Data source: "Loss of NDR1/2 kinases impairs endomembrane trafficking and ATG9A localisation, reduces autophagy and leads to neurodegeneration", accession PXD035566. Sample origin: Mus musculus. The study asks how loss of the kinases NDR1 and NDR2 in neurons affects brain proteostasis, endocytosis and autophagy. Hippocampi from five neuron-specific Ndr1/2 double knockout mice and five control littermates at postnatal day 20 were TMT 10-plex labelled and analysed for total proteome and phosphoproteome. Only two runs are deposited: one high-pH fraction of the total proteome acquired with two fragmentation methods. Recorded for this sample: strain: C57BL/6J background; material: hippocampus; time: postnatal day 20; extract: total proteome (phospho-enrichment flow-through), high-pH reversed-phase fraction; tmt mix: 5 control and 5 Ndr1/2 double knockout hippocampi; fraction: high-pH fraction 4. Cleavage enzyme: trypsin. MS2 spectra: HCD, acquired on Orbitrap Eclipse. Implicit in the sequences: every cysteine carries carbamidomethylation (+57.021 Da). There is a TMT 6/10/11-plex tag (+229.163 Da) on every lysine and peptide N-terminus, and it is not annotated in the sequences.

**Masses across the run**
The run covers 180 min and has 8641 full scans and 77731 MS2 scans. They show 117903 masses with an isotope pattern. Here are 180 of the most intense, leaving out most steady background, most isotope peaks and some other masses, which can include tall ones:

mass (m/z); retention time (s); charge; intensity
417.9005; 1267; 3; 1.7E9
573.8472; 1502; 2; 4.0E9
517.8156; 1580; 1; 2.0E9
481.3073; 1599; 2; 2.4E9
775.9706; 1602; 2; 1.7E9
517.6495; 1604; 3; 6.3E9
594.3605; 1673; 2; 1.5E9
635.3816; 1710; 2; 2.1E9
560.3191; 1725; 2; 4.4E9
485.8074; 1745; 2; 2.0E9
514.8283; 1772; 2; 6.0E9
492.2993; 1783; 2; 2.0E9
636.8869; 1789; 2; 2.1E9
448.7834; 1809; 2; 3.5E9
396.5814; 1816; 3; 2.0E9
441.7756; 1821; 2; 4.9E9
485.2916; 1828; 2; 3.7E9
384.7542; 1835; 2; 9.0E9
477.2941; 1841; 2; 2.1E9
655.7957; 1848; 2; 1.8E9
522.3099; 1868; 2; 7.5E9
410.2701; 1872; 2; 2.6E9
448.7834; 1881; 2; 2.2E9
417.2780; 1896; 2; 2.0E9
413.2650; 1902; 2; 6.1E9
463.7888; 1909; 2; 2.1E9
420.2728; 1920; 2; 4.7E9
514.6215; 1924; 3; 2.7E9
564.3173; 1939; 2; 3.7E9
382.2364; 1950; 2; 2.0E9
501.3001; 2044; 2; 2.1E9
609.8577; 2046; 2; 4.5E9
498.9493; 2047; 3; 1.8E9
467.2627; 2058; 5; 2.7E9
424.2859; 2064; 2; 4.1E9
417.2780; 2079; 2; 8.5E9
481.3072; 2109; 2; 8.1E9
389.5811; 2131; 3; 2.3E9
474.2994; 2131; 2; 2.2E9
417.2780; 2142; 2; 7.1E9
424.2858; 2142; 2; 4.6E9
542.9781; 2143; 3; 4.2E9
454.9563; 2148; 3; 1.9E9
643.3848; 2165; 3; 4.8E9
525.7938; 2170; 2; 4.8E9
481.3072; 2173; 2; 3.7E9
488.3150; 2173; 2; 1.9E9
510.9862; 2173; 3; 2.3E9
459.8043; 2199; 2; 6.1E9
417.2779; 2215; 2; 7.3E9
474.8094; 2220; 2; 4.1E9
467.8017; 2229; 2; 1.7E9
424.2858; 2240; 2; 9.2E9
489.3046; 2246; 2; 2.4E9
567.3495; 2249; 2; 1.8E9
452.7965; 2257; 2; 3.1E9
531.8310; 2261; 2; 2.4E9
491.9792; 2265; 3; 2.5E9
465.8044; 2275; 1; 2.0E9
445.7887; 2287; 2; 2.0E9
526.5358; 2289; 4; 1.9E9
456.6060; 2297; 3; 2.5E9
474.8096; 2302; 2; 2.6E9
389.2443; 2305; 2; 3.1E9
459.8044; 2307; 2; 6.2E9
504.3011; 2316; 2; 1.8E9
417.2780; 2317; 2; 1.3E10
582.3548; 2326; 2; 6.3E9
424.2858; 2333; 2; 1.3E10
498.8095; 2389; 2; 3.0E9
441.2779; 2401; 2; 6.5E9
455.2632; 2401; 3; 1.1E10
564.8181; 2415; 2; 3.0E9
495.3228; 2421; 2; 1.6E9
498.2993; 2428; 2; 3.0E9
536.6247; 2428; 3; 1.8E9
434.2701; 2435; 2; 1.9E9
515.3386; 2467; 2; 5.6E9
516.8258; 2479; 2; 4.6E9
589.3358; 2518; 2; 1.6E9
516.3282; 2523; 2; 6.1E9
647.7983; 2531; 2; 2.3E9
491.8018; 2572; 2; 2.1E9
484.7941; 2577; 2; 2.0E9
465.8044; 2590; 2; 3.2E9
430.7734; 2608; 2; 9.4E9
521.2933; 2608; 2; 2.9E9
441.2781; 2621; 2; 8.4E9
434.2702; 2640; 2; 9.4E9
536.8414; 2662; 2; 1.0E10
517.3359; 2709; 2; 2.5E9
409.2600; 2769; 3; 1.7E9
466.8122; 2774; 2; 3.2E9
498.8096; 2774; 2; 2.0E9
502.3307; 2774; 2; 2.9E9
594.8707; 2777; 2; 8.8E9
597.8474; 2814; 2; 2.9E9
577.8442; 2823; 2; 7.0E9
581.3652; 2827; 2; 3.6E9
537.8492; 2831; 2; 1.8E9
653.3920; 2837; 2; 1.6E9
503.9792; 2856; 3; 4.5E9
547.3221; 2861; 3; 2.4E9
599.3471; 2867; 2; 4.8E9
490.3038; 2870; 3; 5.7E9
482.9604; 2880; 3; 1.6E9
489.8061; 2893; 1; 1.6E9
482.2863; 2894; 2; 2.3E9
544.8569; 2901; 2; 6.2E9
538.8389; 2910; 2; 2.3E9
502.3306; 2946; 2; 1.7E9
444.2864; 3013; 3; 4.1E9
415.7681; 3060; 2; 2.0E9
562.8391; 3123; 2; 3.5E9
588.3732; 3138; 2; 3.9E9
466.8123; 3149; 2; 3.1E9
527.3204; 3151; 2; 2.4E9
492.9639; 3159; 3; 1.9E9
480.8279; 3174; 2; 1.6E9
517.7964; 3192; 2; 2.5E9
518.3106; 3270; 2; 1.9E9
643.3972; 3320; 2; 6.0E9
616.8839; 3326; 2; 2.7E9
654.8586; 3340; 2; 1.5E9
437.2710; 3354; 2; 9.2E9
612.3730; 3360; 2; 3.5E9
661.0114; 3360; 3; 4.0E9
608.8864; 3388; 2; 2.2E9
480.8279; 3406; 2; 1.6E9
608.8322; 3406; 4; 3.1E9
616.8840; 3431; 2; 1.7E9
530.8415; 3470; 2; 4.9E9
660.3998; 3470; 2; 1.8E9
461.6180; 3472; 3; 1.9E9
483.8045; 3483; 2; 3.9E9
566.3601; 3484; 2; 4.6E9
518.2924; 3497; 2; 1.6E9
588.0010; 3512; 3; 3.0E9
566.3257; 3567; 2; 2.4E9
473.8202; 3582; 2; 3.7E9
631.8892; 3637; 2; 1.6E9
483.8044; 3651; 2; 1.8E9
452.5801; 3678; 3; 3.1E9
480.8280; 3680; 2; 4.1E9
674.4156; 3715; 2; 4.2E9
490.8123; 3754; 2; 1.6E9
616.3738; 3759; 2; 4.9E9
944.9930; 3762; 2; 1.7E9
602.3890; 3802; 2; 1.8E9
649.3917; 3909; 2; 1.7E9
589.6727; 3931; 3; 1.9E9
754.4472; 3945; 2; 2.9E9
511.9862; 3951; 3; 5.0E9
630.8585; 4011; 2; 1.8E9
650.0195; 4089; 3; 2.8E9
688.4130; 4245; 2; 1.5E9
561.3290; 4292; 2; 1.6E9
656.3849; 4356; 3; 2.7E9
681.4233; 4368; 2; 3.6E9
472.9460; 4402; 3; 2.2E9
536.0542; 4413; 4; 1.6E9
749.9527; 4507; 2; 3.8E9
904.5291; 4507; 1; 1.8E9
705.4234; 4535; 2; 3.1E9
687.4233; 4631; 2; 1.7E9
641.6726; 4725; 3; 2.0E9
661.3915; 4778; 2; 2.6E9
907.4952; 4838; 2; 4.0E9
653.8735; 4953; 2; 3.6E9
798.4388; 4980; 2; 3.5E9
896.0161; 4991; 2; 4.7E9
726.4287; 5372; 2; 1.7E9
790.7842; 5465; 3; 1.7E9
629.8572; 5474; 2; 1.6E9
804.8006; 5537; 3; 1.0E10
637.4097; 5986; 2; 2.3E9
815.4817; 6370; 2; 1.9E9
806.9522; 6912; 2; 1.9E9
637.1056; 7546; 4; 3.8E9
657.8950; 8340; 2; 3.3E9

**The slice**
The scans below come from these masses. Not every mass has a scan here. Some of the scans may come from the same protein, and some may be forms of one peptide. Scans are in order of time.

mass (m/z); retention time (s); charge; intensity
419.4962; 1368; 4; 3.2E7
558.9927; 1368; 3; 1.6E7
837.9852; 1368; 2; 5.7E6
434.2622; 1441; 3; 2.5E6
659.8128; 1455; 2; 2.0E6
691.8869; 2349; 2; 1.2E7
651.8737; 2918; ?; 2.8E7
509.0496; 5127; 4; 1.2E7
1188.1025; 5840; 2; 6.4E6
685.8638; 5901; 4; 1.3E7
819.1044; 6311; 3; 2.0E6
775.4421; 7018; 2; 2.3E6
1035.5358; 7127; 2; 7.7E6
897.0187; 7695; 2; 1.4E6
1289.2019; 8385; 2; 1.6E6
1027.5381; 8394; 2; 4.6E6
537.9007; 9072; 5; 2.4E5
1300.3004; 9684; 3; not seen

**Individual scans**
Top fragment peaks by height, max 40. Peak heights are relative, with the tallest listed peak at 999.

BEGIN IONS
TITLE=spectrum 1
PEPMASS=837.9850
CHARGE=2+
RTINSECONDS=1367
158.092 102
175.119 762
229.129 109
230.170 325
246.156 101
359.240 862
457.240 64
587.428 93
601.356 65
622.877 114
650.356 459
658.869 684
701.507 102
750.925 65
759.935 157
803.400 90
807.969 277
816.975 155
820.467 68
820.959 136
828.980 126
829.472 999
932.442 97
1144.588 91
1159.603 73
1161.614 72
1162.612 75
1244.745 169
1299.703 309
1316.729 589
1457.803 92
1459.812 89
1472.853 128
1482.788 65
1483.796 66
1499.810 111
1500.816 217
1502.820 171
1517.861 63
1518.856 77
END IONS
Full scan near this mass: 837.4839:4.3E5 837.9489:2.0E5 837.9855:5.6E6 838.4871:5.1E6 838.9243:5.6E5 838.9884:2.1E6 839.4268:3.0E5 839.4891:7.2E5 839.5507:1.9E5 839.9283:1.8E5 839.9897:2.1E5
What each peak is: y1 +R at 175.119 | y2 +A at 246.156 | y3 +I at 359.240 | y7 at 803.400 | y8 +E at 932.442 | b1 +K at 587.428 | b6^2 at 601.356 | b7 +D at 1316.729 | b7^2 at 658.869 | b9^2 +IA at 750.925 | y1-NH3 at 158.092 | y2-NH3 at 229.129 | y4-NH3 at 457.240 | b7-NH3 at 1299.703 | b7-NH3^2 at 650.356 | p-H2O^2 at 828.980 | p-NH3^2 at 829.472 | tag ion at 230.170
Suggested sequence: KREQSNDIAR
Estimated confidence: near certain

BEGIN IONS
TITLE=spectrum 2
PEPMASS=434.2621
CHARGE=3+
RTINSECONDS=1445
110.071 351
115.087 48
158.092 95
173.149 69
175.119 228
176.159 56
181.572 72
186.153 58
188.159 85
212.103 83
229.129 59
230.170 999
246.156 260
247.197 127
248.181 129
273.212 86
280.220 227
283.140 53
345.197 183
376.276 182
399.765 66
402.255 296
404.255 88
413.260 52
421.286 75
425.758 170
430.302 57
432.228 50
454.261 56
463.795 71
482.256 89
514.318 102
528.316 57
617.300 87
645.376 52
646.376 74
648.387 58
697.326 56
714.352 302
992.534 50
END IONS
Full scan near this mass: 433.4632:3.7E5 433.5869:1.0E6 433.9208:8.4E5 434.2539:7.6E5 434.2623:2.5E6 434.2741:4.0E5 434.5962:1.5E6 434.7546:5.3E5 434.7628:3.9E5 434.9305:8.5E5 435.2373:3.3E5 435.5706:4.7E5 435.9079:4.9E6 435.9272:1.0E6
What each peak is: y1 +R at 175.119 | y2 +A at 246.156 | y7 at 617.300 | y8 +P at 714.352 | b4^2 at 399.765 | b6^2 +AG at 463.795 | b7^2 +E at 528.316 | y1-NH3 at 158.092 | y2-NH3 at 229.129 | y8-NH3 at 697.326 | PGG internal at 212.103 | PGGA internal at 283.140 | tag ion at 230.170
Suggested sequence: KPGGAGEAR
Estimated confidence: near certain

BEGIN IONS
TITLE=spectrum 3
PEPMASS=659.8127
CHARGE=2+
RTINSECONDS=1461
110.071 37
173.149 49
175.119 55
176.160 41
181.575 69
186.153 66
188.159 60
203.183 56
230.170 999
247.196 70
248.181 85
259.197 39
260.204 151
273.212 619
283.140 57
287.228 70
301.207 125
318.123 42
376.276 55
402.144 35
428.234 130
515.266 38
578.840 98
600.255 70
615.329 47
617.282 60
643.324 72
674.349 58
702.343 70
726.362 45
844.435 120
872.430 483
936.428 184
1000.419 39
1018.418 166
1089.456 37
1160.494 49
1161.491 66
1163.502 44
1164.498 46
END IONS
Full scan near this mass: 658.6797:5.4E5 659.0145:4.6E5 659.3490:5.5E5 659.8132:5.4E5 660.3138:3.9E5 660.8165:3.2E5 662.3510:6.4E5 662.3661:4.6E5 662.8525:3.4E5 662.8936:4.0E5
What each peak is: y1 +R at 175.119 | y5 at 617.282 | y9 at 1018.418 | b1 +A at 301.207 | b5 at 702.343 | y2-NH3 at 318.123 | y5-NH3 at 600.255 | a1 at 273.212 | a5 at 674.349 | PGQ internal at 283.140 | PSGC internal at 402.144 | tag ion at 230.170
Suggested sequence: APSGCPGQCR
Estimated confidence: toss-up

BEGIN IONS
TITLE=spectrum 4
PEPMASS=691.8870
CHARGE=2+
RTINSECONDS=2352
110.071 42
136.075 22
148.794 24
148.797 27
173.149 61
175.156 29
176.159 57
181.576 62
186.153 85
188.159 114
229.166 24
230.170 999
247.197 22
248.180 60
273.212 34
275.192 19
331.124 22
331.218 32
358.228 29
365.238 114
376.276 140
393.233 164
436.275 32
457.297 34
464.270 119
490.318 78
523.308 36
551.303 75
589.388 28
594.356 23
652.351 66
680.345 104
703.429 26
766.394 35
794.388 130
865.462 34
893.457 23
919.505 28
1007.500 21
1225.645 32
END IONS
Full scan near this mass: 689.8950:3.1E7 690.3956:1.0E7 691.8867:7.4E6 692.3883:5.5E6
What each peak is: y1 +K at 376.276 | y2 +N at 490.318 | y3 +V at 589.388 | y4 +N at 703.429 | y6 +SE at 919.505 | b1 +Y at 393.233 | b2 +A at 464.270 | b3 +S at 551.303 | b4 +E at 680.345 | b5 +N at 794.388 | b6 +V at 893.457 | b7 +N at 1007.500 | a1 at 365.238 | a2 at 436.275 | a3 at 523.308 | a4 at 652.351 | a5 at 766.394 | a6 at 865.462 | SEN internal at 331.124 | imm(Y) at 136.075 | tag ion at 230.170
Suggested sequence: YASENVNK
Estimated confidence: near certain

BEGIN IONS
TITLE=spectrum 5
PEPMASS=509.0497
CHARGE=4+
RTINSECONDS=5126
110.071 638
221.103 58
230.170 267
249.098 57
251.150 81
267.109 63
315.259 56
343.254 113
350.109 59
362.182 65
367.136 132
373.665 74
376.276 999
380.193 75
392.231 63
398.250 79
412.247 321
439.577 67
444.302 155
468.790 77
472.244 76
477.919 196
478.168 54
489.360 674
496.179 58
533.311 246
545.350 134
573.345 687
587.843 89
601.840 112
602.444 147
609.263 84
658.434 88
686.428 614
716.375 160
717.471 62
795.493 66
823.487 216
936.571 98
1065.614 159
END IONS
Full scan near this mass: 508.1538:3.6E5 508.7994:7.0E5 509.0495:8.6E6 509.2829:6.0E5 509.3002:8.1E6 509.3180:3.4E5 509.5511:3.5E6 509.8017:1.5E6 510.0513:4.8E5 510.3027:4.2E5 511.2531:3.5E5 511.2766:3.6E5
What each peak is: y1 +K at 376.276 | y2 +I at 489.360 | y3 +L at 602.444 | y4 +D at 717.471 | b1 +L at 343.254 | b2 +T at 444.302 | b3 +E at 573.345 | b4 +L at 686.428 | b5 +H at 823.487 | b5^2 at 412.247 | b6 +L at 936.571 | b6^2 at 468.790 | b7 +E at 1065.614 | b7^2 at 533.311 | b8^2 +H at 601.840 | b9^3 +N at 439.577 | b10^2 +D at 716.375 | b10^3 at 477.919 | a1 at 315.259 | a3 at 545.350 | a4 at 658.434 | a5 at 795.493 | EH-H2O internal at 249.098 | LH internal at 251.150 | EH internal at 267.109 | ELH-H2O internal at 362.182 | HND internal at 367.136 | ELH internal at 380.193 | EHND internal at 496.179 | imm(H) at 110.071 | tag ion at 230.170
Suggested sequence: LTELHLEHNDLIK
Estimated confidence: near certain

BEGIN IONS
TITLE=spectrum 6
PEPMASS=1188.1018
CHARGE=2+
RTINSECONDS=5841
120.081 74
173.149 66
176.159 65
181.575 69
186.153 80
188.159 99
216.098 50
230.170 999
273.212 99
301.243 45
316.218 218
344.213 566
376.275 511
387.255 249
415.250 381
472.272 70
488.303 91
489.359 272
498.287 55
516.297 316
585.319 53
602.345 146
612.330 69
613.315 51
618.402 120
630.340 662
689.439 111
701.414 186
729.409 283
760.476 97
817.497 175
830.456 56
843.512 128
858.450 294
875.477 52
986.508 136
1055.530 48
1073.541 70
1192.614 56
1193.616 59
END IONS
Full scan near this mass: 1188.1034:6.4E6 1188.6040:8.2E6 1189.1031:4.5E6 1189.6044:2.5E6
What each peak is: y1 +K at 376.275 | y2 +I at 489.359 | y3 +E at 618.402 | y4 +A at 689.439 | y5 +A at 760.476 | b1 +N at 344.213 | b2 +A at 415.250 | b3 +T at 516.297 | b4 +N at 630.340 | b5 +V at 729.409 | b6 +E at 858.450 | b7 +Q at 986.508 | b8 +S at 1073.541 | y6-CH4SO at 843.512 | b3-H2O at 498.287 | b4-H2O at 612.330 | b4-NH3 at 613.315 | b8-H2O at 1055.530 | a1 at 316.218 | a2 at 387.255 | a3 at 488.303 | a4 at 602.345 | a5 at 701.414 | a6 at 830.456 | TN internal at 216.098 | imm(F) at 120.081 | tag ion at 230.170
Suggested sequence: NATNVEQSFM(ox)TM(ox)AAEIK
Estimated confidence: near certain

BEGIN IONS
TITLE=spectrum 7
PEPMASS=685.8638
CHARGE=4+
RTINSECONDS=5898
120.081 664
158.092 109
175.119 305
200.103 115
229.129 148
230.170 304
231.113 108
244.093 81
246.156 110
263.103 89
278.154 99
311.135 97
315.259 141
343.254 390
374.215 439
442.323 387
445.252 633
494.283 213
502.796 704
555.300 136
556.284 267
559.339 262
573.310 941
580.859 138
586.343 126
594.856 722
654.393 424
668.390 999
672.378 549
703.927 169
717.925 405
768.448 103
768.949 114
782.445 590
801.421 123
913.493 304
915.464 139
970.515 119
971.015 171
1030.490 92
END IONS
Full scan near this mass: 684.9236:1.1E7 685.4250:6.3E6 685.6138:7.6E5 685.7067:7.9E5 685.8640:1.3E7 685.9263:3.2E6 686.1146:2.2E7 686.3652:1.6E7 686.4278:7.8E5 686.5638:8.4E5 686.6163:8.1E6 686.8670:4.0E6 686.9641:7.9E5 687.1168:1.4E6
What each peak is: y1 +R at 175.119 | y2 +A at 246.156 | y4 +GA at 374.215 | y5 +A at 445.252 | y6 +Q at 573.310 | y7 +V at 672.378 | y8 +E at 801.421 | y9 +N at 915.464 | y10 +D at 1030.490 | b1 +L at 343.254 | b2 +V at 442.323 | b7^2 at 502.796 | b8^2 +I at 559.339 | b9^2 +A at 594.856 | b10^2 +F at 668.390 | b11^2 +V at 717.925 | b12^2 +E at 782.445 | b14^2 +FD at 913.493 | b15^2 +N at 970.515 | y1-NH3 at 158.092 | y2-NH3 at 229.129 | y6-NH3 at 556.284 | b7-NH3^2 at 494.283 | b9-NH3^2 at 586.343 | a1 at 315.259 | QA internal at 200.103 | NE internal at 244.093 | FD internal at 263.103 | imm(F) at 120.081 | tag ion at 230.170 | b15^2 M+1 at 971.015
Suggested sequence: LVPGRHDIAFVEFDNEVQAGAAR
Estimated confidence: near certain

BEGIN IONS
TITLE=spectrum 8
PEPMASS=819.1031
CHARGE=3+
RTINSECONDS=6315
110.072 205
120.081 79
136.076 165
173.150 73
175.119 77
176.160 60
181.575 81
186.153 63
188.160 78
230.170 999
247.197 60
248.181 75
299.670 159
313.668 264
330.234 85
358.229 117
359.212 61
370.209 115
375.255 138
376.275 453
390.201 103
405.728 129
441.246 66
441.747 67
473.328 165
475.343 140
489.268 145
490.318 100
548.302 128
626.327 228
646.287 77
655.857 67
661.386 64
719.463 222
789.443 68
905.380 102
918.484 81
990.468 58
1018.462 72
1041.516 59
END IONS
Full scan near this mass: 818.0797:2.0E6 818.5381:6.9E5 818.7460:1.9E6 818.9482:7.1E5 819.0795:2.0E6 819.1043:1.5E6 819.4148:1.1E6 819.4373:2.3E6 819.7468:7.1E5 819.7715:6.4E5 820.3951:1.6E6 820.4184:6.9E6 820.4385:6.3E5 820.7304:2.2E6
What each peak is: y1 +K at 376.275 | y2 +N at 490.318 | b1 +Q at 358.229 | b2 +W(kyn) at 548.302 | b3 +L at 661.386 | b4 +Q at 789.443 | b5 +E at 918.484 | a1 at 330.234 | imm(Y) at 136.076 | tag ion at 230.170
Suggested sequence: QW(kyn)LQEIDRYASENVNK
Estimated confidence: toss-up

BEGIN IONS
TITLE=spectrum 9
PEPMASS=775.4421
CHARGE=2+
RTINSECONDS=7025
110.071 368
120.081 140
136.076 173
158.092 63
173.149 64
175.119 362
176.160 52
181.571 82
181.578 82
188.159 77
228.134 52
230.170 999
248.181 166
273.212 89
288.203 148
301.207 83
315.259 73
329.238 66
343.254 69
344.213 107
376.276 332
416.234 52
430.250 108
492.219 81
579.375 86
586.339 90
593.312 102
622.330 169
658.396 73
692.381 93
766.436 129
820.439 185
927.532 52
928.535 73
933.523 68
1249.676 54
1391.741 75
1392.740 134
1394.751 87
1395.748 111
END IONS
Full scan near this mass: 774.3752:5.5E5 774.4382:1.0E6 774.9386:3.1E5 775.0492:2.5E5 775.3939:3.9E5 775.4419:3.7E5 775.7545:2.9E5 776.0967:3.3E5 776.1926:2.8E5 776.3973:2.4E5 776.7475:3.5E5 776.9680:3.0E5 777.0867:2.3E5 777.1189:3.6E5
What each peak is: y1 +R at 175.119 | y2 +L at 288.203 | y10 at 1249.676 | b1 +A at 301.207 | b2 +E at 430.250 | b3 +Y at 593.312 | b4 +V at 692.381 | b5 +Q at 820.439 | b6 +L at 933.523 | y1-NH3 at 158.092 | a1 at 273.212 | p-H2O^2 at 766.436 | imm(Y) at 136.076 | tag ion at 230.170
Suggested sequence: AEYVQLVTELR
Estimated confidence: near certain

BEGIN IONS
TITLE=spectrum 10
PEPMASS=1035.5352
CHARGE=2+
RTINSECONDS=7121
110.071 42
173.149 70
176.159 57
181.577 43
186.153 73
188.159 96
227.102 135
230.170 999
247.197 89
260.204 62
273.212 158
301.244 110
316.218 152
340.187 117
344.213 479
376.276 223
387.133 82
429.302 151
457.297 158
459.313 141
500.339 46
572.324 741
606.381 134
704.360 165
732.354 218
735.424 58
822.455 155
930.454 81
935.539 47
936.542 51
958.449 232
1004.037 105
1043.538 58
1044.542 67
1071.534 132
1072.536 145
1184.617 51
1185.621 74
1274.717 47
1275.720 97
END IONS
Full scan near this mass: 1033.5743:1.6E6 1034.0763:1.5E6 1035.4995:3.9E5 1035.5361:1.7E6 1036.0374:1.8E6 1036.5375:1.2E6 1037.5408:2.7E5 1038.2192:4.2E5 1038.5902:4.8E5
What each peak is: y1 +K at 376.276 | b1 +N at 344.213 | b2 +L at 457.297 | b3 +D at 572.324 | b4 +C at 732.354 | b6 +PE at 958.449 | b7 +L at 1071.534 | b8 +I at 1184.617 | y2-CH4SO at 459.313 | y3-CH4SO at 606.381 | y4-CH4SO at 735.424 | y5-CH4SO at 822.455 | y6-CH4SO at 935.539 | y9-CH4SO at 1274.717 | a1 at 316.218 | a2 at 429.302 | a4 at 704.360 | a6 at 930.454 | a7 at 1043.538 | PE internal at 227.102 | PEL internal at 340.187 | CPE internal at 387.133 | tag ion at 230.170 | y6-CH4SO M+1 at 936.542 | a7 M+1 at 1044.542 | b7 M+1 at 1072.536 | b8 M+1 at 1185.621
Suggested sequence: NLDCPELISEFM(ox)K
Estimated confidence: near certain

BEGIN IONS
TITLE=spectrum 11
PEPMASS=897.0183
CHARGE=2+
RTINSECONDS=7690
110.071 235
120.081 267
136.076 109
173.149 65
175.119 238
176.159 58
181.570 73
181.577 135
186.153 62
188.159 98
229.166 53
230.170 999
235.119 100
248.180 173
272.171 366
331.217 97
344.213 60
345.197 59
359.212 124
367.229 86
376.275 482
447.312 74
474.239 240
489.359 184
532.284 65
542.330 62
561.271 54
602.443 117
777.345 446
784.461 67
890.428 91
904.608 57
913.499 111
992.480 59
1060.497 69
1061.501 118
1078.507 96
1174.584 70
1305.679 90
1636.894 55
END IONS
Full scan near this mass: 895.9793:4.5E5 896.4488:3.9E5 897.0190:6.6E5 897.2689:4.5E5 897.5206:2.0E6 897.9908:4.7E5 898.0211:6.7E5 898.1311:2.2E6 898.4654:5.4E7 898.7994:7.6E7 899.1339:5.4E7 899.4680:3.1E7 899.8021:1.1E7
What each peak is: y1 +K at 376.275 | y2 +L at 489.359 | y3 +L at 602.443 | b1 +E at 359.212 | b2 +D at 474.239 | b3 +S at 561.271 | b5 +TD at 777.345 | b6 +I at 890.428 | b8 +TS at 1078.507 | b8-H2O at 1060.497 | a1 at 331.217 | tag ion at 230.170
Suggested sequence: EDSTDITSILLK
Estimated confidence: near certain

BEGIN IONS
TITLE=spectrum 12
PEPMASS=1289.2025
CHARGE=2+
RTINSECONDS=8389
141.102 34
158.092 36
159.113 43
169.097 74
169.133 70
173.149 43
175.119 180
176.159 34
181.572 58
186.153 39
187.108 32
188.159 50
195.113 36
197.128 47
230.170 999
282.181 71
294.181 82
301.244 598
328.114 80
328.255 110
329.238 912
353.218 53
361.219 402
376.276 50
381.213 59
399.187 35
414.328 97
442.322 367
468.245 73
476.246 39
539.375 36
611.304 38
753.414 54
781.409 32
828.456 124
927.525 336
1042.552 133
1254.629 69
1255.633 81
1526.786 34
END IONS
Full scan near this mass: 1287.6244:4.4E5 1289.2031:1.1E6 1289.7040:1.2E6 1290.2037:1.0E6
What each peak is: y1 +R at 175.119 | y3 +SV at 361.219 | y4 +D at 476.246 | y8 at 828.456 | y9 +V at 927.525 | y10 +D at 1042.552 | y12 +PD at 1254.629 | b1 +V at 329.238 | b2 +L at 442.322 | b3 +P at 539.375 | y1-NH3 at 158.092 | a1 at 301.244 | a2 at 414.328 | PA-CO internal at 141.102 | VS-CO internal at 159.113 | PA internal at 169.097 | PV-CO internal at 169.133 | VS internal at 187.108 | PP internal at 195.113 | PV internal at 197.128 | PAL internal at 282.181 | PPV internal at 294.181 | PDD internal at 328.114 | PALA internal at 353.218 | PPVS internal at 381.213 | PALAD internal at 468.245 | PPVSTE internal at 611.304 | tag ion at 230.170 | y12 M+1 at 1255.633
Suggested sequence: VLPPVSTEGLTPDDVPALADSVR
Estimated confidence: very likely

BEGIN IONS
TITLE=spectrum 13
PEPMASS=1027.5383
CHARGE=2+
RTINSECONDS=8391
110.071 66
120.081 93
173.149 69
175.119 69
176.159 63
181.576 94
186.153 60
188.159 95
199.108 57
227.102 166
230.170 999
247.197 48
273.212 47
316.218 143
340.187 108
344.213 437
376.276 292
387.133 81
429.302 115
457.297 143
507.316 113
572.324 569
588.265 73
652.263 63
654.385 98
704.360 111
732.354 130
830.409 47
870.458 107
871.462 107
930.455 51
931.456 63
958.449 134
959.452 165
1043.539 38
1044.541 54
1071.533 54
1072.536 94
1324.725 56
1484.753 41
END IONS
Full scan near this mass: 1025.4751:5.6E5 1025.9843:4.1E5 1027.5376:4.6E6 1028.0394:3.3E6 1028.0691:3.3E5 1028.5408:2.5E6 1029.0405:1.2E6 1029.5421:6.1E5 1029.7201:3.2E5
Compared with scan 10, the neutral mass is about 15.99 Da lighter. Recurring here: that scan's b1, b2, b3, b4, b6, b7 and y1.
What each peak is: y1 +K at 376.276 | y2 +M at 507.316 | y3 +F at 654.385 | y5 +SE at 870.458 | b1 +N at 344.213 | b2 +L at 457.297 | b3 +D at 572.324 | b4 +C at 732.354 | b6 +PE at 958.449 | b7 +L at 1071.533 | a1 at 316.218 | a2 at 429.302 | a4 at 704.360 | a6 at 930.455 | a7 at 1043.539 | PE-CO internal at 199.108 | PE internal at 227.102 | PEL internal at 340.187 | CPE internal at 387.133 | imm(F) at 120.081 | tag ion at 230.170 | y5 M+1 at 871.462
Suggested sequence: NLDCPELISEFMK
Estimated confidence: near certain

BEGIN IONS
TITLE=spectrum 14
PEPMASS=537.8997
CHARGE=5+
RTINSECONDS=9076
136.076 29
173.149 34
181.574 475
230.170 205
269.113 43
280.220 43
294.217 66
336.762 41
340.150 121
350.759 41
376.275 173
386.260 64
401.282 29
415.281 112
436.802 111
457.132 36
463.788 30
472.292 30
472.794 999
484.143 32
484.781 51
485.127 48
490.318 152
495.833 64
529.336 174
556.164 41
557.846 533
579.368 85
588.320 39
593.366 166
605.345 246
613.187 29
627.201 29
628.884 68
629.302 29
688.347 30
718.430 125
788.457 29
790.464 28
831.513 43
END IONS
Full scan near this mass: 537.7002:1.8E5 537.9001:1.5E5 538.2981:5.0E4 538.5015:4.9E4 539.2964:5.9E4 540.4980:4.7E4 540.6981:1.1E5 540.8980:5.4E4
What each peak is: no assignments
Suggested sequence: no peptide assigned

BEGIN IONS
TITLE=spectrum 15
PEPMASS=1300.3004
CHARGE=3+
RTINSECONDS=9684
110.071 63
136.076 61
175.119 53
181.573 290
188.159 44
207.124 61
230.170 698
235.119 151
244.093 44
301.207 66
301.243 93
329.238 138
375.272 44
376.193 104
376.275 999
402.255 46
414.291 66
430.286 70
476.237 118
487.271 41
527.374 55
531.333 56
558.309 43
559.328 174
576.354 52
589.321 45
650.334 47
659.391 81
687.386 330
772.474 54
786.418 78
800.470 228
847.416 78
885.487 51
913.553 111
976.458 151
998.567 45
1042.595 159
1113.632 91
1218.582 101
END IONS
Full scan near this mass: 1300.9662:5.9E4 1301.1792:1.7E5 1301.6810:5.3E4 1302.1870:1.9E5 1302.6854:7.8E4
What each peak is: y1 +R at 175.119 | y3 +SN at 376.193 | b2 +MD at 476.237 | b3 +L at 589.321 | b6 +SGN at 847.416 | b7 +E at 976.458 | b9 +IE at 1218.582 | imm(H) at 110.071 | imm(Y) at 136.076 | tag ion at 230.170
Suggested sequence: MDLSGNEIEYMEPHVFETVPYLQTLQLDSNR with an M+1 precursor
Estimated confidence: toss-up

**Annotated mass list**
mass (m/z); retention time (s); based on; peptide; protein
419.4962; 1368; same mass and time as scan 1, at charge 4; KREQSNDIAR; Cbx5
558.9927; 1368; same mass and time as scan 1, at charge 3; KREQSNDIAR; Cbx5
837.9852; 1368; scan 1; KREQSNDIAR; Cbx5
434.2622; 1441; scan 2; KPGGAGEAR; Agpat1
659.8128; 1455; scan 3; APSGCPGQCR (uncertain); Lrrtm1, if the peptide is right
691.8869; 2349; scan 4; YASENVNK; Rab1a (or a close relative)
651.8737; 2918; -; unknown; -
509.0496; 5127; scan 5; LTELHLEHNDLIK; Lrrtm1
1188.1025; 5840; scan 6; NATNVEQSFM(ox)TM(ox)AAEIK; Rab1a
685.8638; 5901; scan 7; LVPGRHDIAFVEFDNEVQAGAAR; Snrpa
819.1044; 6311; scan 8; QW(kyn)LQEIDRYASENVNK (only a guess); Rab1a (or a close relative), if the peptide is right
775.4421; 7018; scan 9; AEYVQLVTELR; Hace1
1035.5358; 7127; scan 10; NLDCPELISEFM(ox)K; Cbx5
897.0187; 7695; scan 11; EDSTDITSILLK; Hace1
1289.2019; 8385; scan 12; VLPPVSTEGLTPDDVPALADSVR; Agpat1
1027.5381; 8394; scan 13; NLDCPELISEFMK; Cbx5
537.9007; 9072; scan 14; unknown; -
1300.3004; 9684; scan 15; MDLSGNEIEYMEPHVFETVPYLQTLQLDSNR with an M+1 precursor (uncertain); Lrrtm1, if the peptide is right

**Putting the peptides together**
- Scans 1, 10 and 13: 2 peptides of Chromobox protein homolog 5 (Cbx5, Q61686). These scans cover residues 56-68 and 106-115 of its 191 residues.
- Scans 2 and 12: 2 peptides of 1-acyl-sn-glycerol-3-phosphate acyltransferase alpha (Agpat1, O35083). These scans cover residues 231-253 and 276-284 of its 285 residues.
- Scans 4 and 6: 2 peptides of Ras-related protein Rab-1A (Rab1a, P62821). These scans cover residues 112-119 and 157-173 of its 205 residues. 1 of the peptides could also come from a close relative. Scan 8 may belong here too.
- Scans 9 and 11: 2 peptides of E3 ubiquitin-protein ligase HACE1 (Hace1, Q3U0D9). These scans cover residues 383-394 and 738-748 of its 909 residues.